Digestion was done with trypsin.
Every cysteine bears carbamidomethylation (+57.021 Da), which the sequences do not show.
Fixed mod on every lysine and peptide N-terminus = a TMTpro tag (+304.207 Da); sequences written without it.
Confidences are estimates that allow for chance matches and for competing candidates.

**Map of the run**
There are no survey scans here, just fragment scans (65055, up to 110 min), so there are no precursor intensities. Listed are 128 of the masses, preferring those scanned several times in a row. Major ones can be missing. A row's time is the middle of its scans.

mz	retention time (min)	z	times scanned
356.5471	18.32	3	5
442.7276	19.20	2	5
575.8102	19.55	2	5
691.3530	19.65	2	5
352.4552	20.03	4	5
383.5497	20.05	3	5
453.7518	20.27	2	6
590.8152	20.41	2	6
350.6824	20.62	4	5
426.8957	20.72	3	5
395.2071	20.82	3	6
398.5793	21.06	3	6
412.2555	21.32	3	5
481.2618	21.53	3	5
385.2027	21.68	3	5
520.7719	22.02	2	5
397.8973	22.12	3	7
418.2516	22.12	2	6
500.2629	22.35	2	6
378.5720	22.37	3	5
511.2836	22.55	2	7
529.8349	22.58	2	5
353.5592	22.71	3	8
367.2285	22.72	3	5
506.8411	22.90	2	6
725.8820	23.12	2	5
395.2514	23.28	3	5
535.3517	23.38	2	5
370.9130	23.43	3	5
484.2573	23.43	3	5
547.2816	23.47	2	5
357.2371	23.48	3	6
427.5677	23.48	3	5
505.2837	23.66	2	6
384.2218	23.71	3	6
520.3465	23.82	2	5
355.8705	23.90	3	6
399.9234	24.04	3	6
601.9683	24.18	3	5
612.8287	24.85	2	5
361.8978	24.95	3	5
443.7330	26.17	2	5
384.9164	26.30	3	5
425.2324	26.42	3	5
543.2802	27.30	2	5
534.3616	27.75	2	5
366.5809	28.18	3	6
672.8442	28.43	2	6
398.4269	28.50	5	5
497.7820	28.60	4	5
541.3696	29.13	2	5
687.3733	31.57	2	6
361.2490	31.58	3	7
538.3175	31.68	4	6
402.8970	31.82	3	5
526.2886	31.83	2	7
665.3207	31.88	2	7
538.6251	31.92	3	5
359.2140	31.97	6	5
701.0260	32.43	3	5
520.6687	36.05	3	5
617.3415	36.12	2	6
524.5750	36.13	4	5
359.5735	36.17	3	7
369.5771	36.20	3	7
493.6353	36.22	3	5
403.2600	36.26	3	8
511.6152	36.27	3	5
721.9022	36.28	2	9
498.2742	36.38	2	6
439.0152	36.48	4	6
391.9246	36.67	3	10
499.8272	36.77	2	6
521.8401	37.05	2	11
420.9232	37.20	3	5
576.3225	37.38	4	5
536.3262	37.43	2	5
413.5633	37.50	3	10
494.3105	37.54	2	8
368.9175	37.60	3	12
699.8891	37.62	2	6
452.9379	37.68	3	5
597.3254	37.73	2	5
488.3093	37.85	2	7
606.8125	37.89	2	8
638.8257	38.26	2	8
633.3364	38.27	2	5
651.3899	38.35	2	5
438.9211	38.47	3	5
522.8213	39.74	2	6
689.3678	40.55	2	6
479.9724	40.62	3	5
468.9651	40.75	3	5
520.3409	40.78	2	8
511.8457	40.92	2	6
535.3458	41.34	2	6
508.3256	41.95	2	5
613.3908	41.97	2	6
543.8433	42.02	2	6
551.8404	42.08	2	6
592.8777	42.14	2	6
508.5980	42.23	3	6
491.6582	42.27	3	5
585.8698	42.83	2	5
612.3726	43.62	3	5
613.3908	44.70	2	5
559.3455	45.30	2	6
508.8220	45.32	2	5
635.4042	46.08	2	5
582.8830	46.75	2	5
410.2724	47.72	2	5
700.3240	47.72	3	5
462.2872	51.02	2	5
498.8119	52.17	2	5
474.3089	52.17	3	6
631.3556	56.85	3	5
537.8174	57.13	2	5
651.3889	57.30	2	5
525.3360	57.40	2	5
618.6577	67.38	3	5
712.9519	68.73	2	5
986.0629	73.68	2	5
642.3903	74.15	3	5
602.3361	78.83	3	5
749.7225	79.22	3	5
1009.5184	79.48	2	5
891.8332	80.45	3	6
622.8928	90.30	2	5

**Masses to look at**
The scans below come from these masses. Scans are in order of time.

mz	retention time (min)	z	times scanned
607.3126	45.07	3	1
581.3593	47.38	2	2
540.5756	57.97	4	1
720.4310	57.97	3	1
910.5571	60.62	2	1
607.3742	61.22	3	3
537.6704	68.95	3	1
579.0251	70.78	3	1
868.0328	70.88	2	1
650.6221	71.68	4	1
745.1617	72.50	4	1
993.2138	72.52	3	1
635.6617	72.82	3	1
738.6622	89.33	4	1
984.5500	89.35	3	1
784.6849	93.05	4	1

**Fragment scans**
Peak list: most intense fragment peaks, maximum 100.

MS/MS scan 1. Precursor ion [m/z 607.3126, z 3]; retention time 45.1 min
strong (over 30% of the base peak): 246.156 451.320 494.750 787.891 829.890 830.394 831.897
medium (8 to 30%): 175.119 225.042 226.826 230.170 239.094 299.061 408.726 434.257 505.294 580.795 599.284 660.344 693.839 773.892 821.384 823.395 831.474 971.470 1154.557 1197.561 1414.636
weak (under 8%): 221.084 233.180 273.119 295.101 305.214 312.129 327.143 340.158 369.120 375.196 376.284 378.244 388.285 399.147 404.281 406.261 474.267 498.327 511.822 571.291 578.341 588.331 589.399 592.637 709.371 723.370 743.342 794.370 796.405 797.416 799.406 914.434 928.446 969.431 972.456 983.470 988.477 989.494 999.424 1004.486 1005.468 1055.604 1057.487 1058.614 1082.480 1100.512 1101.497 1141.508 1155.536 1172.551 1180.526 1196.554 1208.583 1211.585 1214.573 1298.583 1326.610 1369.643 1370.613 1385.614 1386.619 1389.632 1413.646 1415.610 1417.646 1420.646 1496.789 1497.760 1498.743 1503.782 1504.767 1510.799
Peak annotations:
- y1 +R, 175.12
- y2 +A, 246.16
- y3 +E, 375.20
- y4 +V, 474.27
- y5 +W, 660.34
- y6²⁺ +R, 408.73
- y8²⁺ +GD, 494.75
- y12²⁺, 693.84
- b1 +E, 434.26
- b2 +A, 505.29
- b7, 1004.49
- b8²⁺ +R, 580.80
- b10²⁺ +WV, 723.37
- b11²⁺ +E, 787.89
- y8-NH3, 971.47
- y9-NH3, 1100.51
- y10-NH3, 1197.56
- y10-NH3²⁺, 599.28
- y12-NH3, 1369.64
- b3-H2O, 588.33
- a1, 406.26
- a3, 578.34
- int. PEGD, 399.15
- tag ion, 305.21
Potential peptides:
* EATPEGDRWVEAR	very strong, 99%

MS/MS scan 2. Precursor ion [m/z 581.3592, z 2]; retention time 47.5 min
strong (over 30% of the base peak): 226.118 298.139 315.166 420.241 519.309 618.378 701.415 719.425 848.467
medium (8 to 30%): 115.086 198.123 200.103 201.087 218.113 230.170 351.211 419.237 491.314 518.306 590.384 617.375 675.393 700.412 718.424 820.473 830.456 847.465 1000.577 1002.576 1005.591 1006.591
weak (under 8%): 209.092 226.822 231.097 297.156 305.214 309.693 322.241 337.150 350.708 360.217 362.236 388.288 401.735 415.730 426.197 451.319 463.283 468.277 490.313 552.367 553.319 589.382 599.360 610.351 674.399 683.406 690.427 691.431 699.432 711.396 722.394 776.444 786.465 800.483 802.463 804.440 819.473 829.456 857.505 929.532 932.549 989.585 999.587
Peak annotations: no assignments
Potential peptides: no confident match

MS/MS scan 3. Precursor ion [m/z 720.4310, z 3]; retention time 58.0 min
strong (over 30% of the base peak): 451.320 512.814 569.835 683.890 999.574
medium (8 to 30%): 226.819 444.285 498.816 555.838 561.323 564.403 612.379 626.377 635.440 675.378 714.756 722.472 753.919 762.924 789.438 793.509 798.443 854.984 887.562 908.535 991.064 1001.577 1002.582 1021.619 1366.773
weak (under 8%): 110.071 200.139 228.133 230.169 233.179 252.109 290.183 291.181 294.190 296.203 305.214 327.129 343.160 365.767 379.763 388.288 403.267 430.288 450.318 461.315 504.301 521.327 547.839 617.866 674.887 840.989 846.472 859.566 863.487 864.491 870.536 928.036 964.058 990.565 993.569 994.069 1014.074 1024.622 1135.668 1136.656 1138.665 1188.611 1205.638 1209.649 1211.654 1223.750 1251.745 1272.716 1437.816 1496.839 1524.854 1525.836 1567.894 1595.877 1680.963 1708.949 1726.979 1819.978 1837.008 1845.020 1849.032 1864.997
Peak annotations:
- y1 +K, 451.32
- y2 +I, 564.40
- y3 +A, 635.44
- y4 +S, 722.47
- y5 +A, 793.51
- y6 +D, 908.54
- y7 +L, 1021.62
- y8 +N, 1135.67
- y9 +H, 1272.72
- b1 +R, 461.32
- b4²⁺ +LLA, 379.76
- b5 +E, 887.56
- b5²⁺, 444.29
- b6 +H, 1024.62
- b6²⁺, 512.81
- b7 +N, 1138.67
- b7²⁺, 569.84
- b8 +L, 1251.75
- b8²⁺, 626.38
- b9 +D, 1366.77
- b9²⁺, 683.89
- b10 +A, 1437.82
- b11 +S, 1524.85
- b11²⁺, 762.92
- b12 +A, 1595.88
- b12²⁺, 798.44
- b13 +I, 1708.95
- b13²⁺, 854.98
- y13-H2O, 1680.96
- y13-H2O²⁺, 840.99
- b5-NH3, 870.54
- b6-NH3²⁺, 504.30
- b7-NH3²⁺, 561.32
- b8-NH3²⁺, 617.87
- b9-H2O²⁺, 674.89
- b9-NH3²⁺, 675.38
- b11-H2O²⁺, 753.92
- b12-H2O²⁺, 789.44
- b13-NH3²⁺, 846.47
- a5, 859.57
- a8, 1223.75
- a11, 1496.84
- a12, 1567.89
- precursor-NH3³⁺, 714.76
- int. NL-CO, 200.14
- int. NL, 228.13
- int. HN, 252.11
- int. NLD, 343.16
- immonium H, 110.07
- tag ion, 305.21
Potential peptides:
* RLLAEHNLDASAIK	very strong, 99%

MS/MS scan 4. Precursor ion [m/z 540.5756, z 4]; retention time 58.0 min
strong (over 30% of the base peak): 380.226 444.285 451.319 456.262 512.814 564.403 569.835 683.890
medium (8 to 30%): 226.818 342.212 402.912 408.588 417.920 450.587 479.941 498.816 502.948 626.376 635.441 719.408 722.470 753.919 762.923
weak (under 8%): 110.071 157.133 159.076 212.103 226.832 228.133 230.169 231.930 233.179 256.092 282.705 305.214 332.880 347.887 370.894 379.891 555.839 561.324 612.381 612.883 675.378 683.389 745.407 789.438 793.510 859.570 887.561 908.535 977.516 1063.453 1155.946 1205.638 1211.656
The same neutral mass as scan 3, in a different charge state and at about the same time. Recurring here: that scan's b9²⁺, b11²⁺, y1, y2, y3, y4, y5 and y6.
Peak annotations:
- y1 +K, 451.32
- y2 +I, 564.40
- y2²⁺, 282.71
- y3 +A, 635.44
- y4 +S, 722.47
- y5 +A, 793.51
- y6 +D, 908.54
- b5, 887.56
- b5²⁺, 444.29
- b6²⁺ +H, 512.81
- b6³⁺, 342.21
- b7²⁺ +N, 569.84
- b7³⁺, 380.23
- b8²⁺ +L, 626.38
- b8³⁺, 417.92
- b9²⁺ +D, 683.89
- b9³⁺, 456.26
- b10²⁺ +A, 719.41
- b10³⁺, 479.94
- b11²⁺ +S, 762.92
- b7-NH3²⁺, 561.32
- b9-NH3²⁺, 675.38
- b11-H2O²⁺, 753.92
- b12-H2O²⁺, 789.44
- a5, 859.57
- int. AS, 159.08
- int. NL, 228.13
- immonium H, 110.07
- tag ion, 305.21
Potential peptides:
* RLLAEHNLDASAIK	very strong, 99%

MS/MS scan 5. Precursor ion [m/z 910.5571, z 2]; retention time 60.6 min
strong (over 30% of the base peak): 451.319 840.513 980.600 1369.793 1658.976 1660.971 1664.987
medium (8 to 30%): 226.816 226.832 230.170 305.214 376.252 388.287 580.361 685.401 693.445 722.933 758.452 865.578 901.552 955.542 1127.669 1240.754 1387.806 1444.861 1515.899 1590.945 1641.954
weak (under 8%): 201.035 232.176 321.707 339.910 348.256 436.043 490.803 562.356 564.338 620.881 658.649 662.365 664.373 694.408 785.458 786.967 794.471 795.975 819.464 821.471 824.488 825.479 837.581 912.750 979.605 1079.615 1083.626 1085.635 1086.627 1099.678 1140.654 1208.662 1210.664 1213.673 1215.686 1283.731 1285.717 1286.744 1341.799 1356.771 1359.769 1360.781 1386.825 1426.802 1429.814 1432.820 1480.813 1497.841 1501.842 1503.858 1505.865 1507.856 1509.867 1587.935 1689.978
Peak annotations:
- y1 +K, 451.32
- y2 +E, 580.36
- y3 +L, 693.45
- y4 +F, 840.51
- y5 +D, 955.54
- y7 +GK, 1444.86
- y7²⁺, 722.93
- b1 +A, 376.25
- b3 +GK, 865.58
- b4 +D, 980.60
- b4²⁺, 490.80
- b5 +F, 1127.67
- b5²⁺, 564.34
- b6 +L, 1240.75
- b6²⁺, 620.88
- b7 +E, 1369.79
- b7²⁺, 685.40
- y2-H2O, 562.36
- a1, 348.26
- a3, 837.58
- a5, 1099.68
- a7, 1341.80
- precursor-H2O²⁺, 901.55
- tag ion, 305.21
Potential peptides:
* AGKDFLEK	very strong, 99%

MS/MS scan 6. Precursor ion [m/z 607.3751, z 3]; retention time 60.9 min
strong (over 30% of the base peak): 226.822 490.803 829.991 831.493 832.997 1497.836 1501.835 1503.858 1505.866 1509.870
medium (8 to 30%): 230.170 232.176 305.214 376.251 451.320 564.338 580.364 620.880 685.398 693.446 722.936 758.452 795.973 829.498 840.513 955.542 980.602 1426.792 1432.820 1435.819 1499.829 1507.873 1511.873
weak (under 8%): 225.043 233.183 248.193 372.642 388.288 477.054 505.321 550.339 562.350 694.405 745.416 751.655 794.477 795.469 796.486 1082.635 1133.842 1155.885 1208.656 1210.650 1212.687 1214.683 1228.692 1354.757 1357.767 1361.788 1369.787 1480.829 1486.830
The same neutral mass as scan 5, at another charge and at about the same time. Recurring here: scan 5's b7, b7²⁺, y1, y2, y3, y4, y5 and y7²⁺.
Peak annotations:
- y1 +K, 451.32
- y2 +E, 580.36
- y3 +L, 693.45
- y4 +F, 840.51
- y5 +D, 955.54
- y7²⁺ +GK, 722.94
- b1 +A, 376.25
- b4 +GKD, 980.60
- b4²⁺, 490.80
- b5²⁺ +F, 564.34
- b6²⁺ +L, 620.88
- b7 +E, 1369.79
- b7²⁺, 685.40
- y2-H2O, 562.35
- tag ion, 305.21
Potential peptides:
* AGKDFLEK	very strong, 99%

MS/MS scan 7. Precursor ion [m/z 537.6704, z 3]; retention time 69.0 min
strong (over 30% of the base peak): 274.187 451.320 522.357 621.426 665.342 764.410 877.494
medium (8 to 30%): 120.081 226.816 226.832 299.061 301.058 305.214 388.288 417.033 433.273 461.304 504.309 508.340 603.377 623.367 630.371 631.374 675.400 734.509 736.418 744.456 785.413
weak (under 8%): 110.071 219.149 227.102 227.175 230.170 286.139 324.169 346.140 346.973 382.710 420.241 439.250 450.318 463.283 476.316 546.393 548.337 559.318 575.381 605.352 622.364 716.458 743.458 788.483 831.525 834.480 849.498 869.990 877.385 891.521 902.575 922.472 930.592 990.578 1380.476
Peak annotations:
- y1 +K, 451.32
- y2 +A, 522.36
- y3 +V, 621.43
- y4 +L, 734.51
- b1 +D, 420.24
- b4 +TSG, 665.34
- b5 +V, 764.41
- b6 +L, 877.49
- b7 +L, 990.58
- a5, 736.42
- a6, 849.50
- int. LL, 227.18
- tag ion, 305.21
Potential peptides:
* DTSGVLLVAK	very strong, 99%

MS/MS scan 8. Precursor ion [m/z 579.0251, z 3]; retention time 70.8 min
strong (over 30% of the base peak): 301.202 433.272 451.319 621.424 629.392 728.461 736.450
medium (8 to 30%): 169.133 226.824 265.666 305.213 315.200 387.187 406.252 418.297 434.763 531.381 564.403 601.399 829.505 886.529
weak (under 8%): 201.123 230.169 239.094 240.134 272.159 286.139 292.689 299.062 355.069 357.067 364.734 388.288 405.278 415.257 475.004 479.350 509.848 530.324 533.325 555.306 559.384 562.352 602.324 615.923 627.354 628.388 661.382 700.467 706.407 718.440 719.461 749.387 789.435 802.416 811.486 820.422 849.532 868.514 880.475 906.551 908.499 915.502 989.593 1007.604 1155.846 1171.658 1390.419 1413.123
Peak annotations:
- y1 +K, 451.32
- y2 +L, 564.40
- y3 +G, 621.42
- y4 +D, 736.45
- y5 +L, 849.53
- y6 +G, 906.55
- y7 +T, 1007.60
- b1 +Q, 433.27
- b2 +P, 530.32
- b3 +V, 629.39
- b4 +V, 728.46
- b5 +T, 829.51
- b6 +G, 886.53
- b9 +LDG, 1171.66
- y4-H2O, 718.44
- y7-H2O, 989.59
- b6-H2O, 868.51
- a1, 405.28
- a3, 601.40
- a4, 700.47
- int. VT, 201.12
- int. TGL, 272.16
- int. GLD, 286.14
- int. TGLD, 387.19
- tag ion, 305.21
Potential peptides:
* QPVVTGLDGLK	very strong, 99%

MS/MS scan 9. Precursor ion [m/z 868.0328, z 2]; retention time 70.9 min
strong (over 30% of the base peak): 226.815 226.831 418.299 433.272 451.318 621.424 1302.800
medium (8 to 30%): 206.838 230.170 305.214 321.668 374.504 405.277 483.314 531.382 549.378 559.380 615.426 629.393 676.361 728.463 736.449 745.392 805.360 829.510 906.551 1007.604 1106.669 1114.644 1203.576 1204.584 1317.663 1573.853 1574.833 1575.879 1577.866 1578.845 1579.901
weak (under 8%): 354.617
The same neutral mass as scan 8, at another charge and at about the same time. Recurring here: that scan's b3, b4, b5, y1, y3, y4, y6 and y7.
Peak annotations:
- y1 +K, 451.32
- y3 +GL, 621.42
- y4 +D, 736.45
- y6 +GL, 906.55
- y7 +T, 1007.60
- y8 +V, 1106.67
- y10 +PV, 1302.80
- b1 +Q, 433.27
- b3 +PV, 629.39
- b4 +V, 728.46
- b5 +T, 829.51
- b8 +GLD, 1114.64
- a1, 405.28
- tag ion, 305.21
Potential peptides:
* QPVVTGLDGLK	very strong, 99%

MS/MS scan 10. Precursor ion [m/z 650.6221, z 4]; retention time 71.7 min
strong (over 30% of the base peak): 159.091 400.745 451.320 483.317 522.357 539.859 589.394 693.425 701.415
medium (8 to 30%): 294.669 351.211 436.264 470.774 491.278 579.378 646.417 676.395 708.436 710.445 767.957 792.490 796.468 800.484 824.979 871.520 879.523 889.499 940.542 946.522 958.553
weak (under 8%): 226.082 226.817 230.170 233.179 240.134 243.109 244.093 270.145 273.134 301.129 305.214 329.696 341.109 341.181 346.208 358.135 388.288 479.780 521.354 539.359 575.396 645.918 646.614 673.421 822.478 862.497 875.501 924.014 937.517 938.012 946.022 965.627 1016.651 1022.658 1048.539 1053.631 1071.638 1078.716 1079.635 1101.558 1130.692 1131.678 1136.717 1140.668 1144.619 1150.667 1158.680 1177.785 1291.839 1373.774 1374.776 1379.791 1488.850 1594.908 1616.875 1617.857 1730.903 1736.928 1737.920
Peak annotations:
- y1 +K, 451.32
- y2 +A, 522.36
- y3 +W, 708.44
- y4 +N, 822.48
- b3 +LKD, 965.63
- b3²⁺, 483.32
- b4 +L, 1078.72
- b4²⁺, 539.86
- b5 +V, 1177.79
- b5²⁺, 589.39
- b6²⁺ +N, 646.42
- b7²⁺ +Q, 710.45
- b8²⁺ +D, 767.96
- b9²⁺ +G, 796.47
- b10²⁺ +G, 824.98
- b11²⁺ +E, 889.50
- b12²⁺ +N, 946.52
- y3-NH3²⁺, 346.21
- y7-NH3, 1048.54
- b12-H2O²⁺, 937.52
- b12-NH3²⁺, 938.01
- int. NQ, 243.11
- int. QD, 244.09
- int. NW-CO, 273.13
- int. NW, 301.13
- int. NQD, 358.14
- immonium W, 159.09
- tag ion, 305.21
Potential peptides:
* LKDLVNQDGGENWAK	very strong, 99%
Apparently also in the isolation window: DAPLVASLSVNQK (3+, m/z 650.72): b2 491.28, y2 579.38, y3 693.43, b4 701.42, y4 792.49, b5 800.48, b6 871.52, y5 879.52, b7 958.55, b8 1071.64, y7 1079.64

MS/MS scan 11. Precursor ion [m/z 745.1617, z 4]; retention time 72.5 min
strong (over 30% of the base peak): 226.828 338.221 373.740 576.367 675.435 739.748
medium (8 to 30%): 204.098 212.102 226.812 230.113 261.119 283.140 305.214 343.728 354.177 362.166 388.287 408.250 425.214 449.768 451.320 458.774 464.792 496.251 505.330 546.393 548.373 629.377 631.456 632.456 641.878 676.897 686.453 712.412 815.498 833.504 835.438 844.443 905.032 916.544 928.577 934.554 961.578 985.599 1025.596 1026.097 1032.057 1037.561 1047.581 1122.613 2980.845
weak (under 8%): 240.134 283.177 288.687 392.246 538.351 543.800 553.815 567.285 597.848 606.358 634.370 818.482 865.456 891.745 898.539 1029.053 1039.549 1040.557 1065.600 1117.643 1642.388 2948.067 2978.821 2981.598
Peak annotations:
- y2 +AN, 204.10
- y3 +G, 261.12
- y4 +T, 362.17
- b1 +S, 392.25
- b2 +I, 505.33
- b3 +A, 576.37
- b4 +V, 675.44
- b6 +AS, 833.50
- b7 +T, 934.55
- b8 +M, 1065.60
- b9 +G, 1122.61
- b15²⁺, 1025.60
- b6-H2O, 815.50
- b7-H2O, 916.54
- b8-H2O, 1047.58
- a3, 548.37
- int. GPG, 212.10
- int. ATG, 230.11
- int. PNA, 283.14
- int. PNAA, 354.18
- int. PNAAA, 425.21
- int. PNAAAA, 496.25
- int. PGVK, 686.45
- int. PGVKIE, 928.58
- tag ion, 305.21
Potential peptides:
* SIAVASTMGPGVKIEPNAAAAATGAN	strong, 90%

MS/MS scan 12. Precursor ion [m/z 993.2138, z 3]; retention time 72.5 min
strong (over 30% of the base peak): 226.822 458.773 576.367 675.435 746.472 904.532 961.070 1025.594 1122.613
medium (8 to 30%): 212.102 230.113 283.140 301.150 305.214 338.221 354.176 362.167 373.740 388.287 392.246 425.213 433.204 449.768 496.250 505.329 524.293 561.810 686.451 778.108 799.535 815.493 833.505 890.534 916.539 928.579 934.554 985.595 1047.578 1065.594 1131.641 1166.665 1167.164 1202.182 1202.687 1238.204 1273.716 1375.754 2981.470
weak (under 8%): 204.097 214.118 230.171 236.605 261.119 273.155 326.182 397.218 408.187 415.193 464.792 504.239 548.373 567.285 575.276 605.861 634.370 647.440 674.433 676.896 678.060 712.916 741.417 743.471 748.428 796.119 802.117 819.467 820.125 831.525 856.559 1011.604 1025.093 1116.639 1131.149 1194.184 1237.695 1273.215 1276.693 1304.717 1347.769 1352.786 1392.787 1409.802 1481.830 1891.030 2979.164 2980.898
Same neutral mass as scan 11, at another charge and at about the same time. Shared peaks include that scan's b6, b7, b8, b9, b15²⁺, y2, y3 and y4.
Peak annotations:
- y2 +AN, 204.10
- y3 +G, 261.12
- y4 +T, 362.17
- y5 +A, 433.20
- y6 +A, 504.24
- y7 +A, 575.28
- b1 +S, 392.25
- b2 +I, 505.33
- b3 +A, 576.37
- b4 +V, 675.44
- b5 +A, 746.47
- b6 +S, 833.51
- b7 +T, 934.55
- b8 +M, 1065.59
- b9 +G, 1122.61
- b11 +PG, 1276.69
- b12 +V, 1375.75
- b13²⁺ +K, 904.53
- b14²⁺ +I, 961.07
- b15²⁺ +E, 1025.59
- b17²⁺ +PN, 1131.15
- b18²⁺ +A, 1166.67
- b19²⁺ +A, 1202.18
- b20²⁺ +A, 1237.70
- b21²⁺ +A, 1273.22
- y5-H2O, 415.19
- b6-H2O, 815.49
- b7-H2O, 916.54
- b8-H2O, 1047.58
- a3, 548.37
- a4, 647.44
- int. PN, 212.10
- int. AAA, 214.12
- int. ATG, 230.11
- int. PNA, 283.14
- int. AATG, 301.15
- int. PNAA, 354.18
- int. PNAAA, 425.21
- int. PNAAAA, 496.25
- int. PGVK, 686.45
- int. PGVKI, 799.54
- int. PGVKIE, 928.58
- tag ion, 305.21
- b17²⁺ isotope, 1131.64
- b18²⁺ isotope, 1167.16
- b19²⁺ isotope, 1202.69
- b20²⁺ isotope, 1238.20
Potential peptides:
* SIAVASTMGPGVKIEPNAAAAATGAN	very strong, 99%

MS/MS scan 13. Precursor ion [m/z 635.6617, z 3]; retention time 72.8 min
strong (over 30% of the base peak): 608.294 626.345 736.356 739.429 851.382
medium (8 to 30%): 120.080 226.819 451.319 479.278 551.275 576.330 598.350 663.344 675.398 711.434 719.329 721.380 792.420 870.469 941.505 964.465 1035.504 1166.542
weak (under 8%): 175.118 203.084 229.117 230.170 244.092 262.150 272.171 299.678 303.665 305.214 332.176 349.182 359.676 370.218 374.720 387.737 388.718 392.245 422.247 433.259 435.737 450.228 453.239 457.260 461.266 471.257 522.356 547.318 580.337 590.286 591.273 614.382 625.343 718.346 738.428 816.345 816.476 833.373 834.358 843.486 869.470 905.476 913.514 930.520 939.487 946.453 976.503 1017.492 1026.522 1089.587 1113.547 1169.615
Peak annotations:
- y1 +R, 175.12
- y2 +S, 262.15
- y3 +S, 349.18
- y4 +T, 450.23
- y5 +T, 551.28
- y6 +G, 608.29
- y7 +Q, 736.36
- y8 +D, 851.38
- y9 +I, 964.47
- y10 +A, 1035.50
- y11 +M, 1166.54
- b1 +S, 392.25
- b2 +S, 479.28
- b3 +F, 626.35
- b4 +I, 739.43
- b5 +M, 870.47
- b6 +A, 941.51
- b8 +ID, 1169.62
- y6-H2O, 590.29
- y6-NH3, 591.27
- y7-H2O, 718.35
- y7-NH3, 719.33
- y7-H2O²⁺, 359.68
- y8-H2O, 833.37
- y8-NH3, 834.36
- y9-H2O, 946.45
- y10-H2O, 1017.49
- b2-H2O, 461.27
- a3, 598.35
- a4, 711.43
- a6, 913.51
- int. MA, 203.08
- int. ID, 229.12
- int. DQ, 244.09
- immonium F, 120.08
- tag ion, 305.21
Potential peptides:
* SSFIMAIDQGTTSSR	very strong, 99%

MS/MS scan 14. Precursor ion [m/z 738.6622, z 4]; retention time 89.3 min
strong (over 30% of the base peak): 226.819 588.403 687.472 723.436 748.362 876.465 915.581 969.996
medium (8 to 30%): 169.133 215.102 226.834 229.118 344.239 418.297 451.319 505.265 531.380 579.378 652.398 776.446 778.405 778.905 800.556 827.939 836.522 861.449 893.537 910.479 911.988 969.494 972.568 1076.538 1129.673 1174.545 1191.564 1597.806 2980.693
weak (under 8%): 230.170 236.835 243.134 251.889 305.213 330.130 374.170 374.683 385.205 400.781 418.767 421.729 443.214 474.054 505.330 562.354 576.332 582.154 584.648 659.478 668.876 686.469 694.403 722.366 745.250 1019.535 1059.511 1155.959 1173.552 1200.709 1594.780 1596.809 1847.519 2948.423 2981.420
Peak annotations:
- y1 +K, 451.32
- y2 +Q, 579.38
- y3 +D, 694.40
- y5 +SE, 910.48
- y10²⁺, 778.41
- y11²⁺ +V, 827.94
- y12²⁺ +P, 876.47
- y12³⁺, 584.65
- y13²⁺ +A, 911.99
- y14²⁺ +D, 969.49
- y16²⁺ +DV, 1076.54
- b1 +L, 418.30
- b2 +L, 531.38
- b3 +G, 588.40
- b4 +V, 687.47
- b5 +L, 800.56
- b6 +D, 915.58
- b8 +VD, 1129.67
- b9 +A, 1200.71
- y2-NH3, 562.35
- a4, 659.48
- int. DV, 215.10
- int. LD, 229.12
- int. DVD, 330.13
- int. GVLD, 385.21
- int. LDVD, 443.21
- tag ion, 305.21
- y10²⁺ isotope, 778.91
- y14²⁺ isotope, 970.00
Potential peptides:
* LLGVLDVDAPVLNRFDSEDQK	very strong, 99%

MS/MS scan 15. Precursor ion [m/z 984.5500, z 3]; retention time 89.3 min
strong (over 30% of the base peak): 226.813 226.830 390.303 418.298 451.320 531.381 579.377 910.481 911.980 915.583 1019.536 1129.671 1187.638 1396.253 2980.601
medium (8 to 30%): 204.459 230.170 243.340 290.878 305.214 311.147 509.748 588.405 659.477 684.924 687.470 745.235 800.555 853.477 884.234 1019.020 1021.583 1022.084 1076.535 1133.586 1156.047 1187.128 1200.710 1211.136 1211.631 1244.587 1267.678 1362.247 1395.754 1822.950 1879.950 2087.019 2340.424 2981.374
Same neutral mass as scan 14, at another charge and at about the same time. Shared peaks include scan 14's b6, b8, b9, y1, y2, y5, y13²⁺ and y16²⁺.
Peak annotations:
- y1 +K, 451.32
- y2 +Q, 579.38
- y5 +SED, 910.48
- y13, 1822.95
- y13²⁺, 911.98
- y15²⁺ +VD, 1019.02
- y16²⁺ +D, 1076.54
- y19²⁺ +GVL, 1211.14
- y20²⁺ +L, 1267.68
- b1 +L, 418.30
- b2 +L, 531.38
- b3 +G, 588.41
- b4 +V, 687.47
- b5 +L, 800.56
- b6 +D, 915.58
- b8 +VD, 1129.67
- b9 +A, 1200.71
- b16²⁺, 1021.58
- b19²⁺ +SED, 1187.13
- a1, 390.30
- a4, 659.48
- tag ion, 305.21
- b16²⁺ isotope, 1022.08
- b19²⁺ isotope, 1187.64
- y19²⁺ isotope, 1211.63
Potential peptides:
* LLGVLDVDAPVLNRFDSEDQK	very strong, 99%

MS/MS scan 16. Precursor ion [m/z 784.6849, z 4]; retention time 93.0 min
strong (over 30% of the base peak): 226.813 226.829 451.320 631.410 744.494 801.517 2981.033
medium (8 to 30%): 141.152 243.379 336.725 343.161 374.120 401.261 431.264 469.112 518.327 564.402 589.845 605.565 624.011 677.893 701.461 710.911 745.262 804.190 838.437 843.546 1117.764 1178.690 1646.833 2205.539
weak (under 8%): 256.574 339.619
Peak annotations:
- y1 +K, 451.32
- y2 +L, 564.40
- y3 +H, 701.46
- y5 +AA, 843.55
- y8 +STF, 1178.69
- y8²⁺, 589.85
- y9³⁺ +L, 431.26
- y10²⁺ +E, 710.91
- b2 +NV, 518.33
- b3 +L, 631.41
- b4 +I, 744.49
- b5 +G, 801.52
- int. GIGD, 343.16
- int. DEE, 374.12
Potential peptides:
* NVLIGIGDAQSVDEELSTFAAHLK	strong, 90%

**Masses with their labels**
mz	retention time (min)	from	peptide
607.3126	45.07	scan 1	EATPEGDRWVEAR
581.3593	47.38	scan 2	unlabelled
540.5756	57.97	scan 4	RLLAEHNLDASAIK
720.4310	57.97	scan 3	RLLAEHNLDASAIK
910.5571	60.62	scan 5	AGKDFLEK
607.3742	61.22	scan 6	AGKDFLEK
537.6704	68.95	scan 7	DTSGVLLVAK
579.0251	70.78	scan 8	QPVVTGLDGLK
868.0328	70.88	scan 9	QPVVTGLDGLK
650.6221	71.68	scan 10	LKDLVNQDGGENWAK
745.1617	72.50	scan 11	SIAVASTMGPGVKIEPNAAAAATGAN
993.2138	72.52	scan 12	SIAVASTMGPGVKIEPNAAAAATGAN
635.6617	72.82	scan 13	SSFIMAIDQGTTSSR
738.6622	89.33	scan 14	LLGVLDVDAPVLNRFDSEDQK
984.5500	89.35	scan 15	LLGVLDVDAPVLNRFDSEDQK
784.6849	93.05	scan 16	NVLIGIGDAQSVDEELSTFAAHLK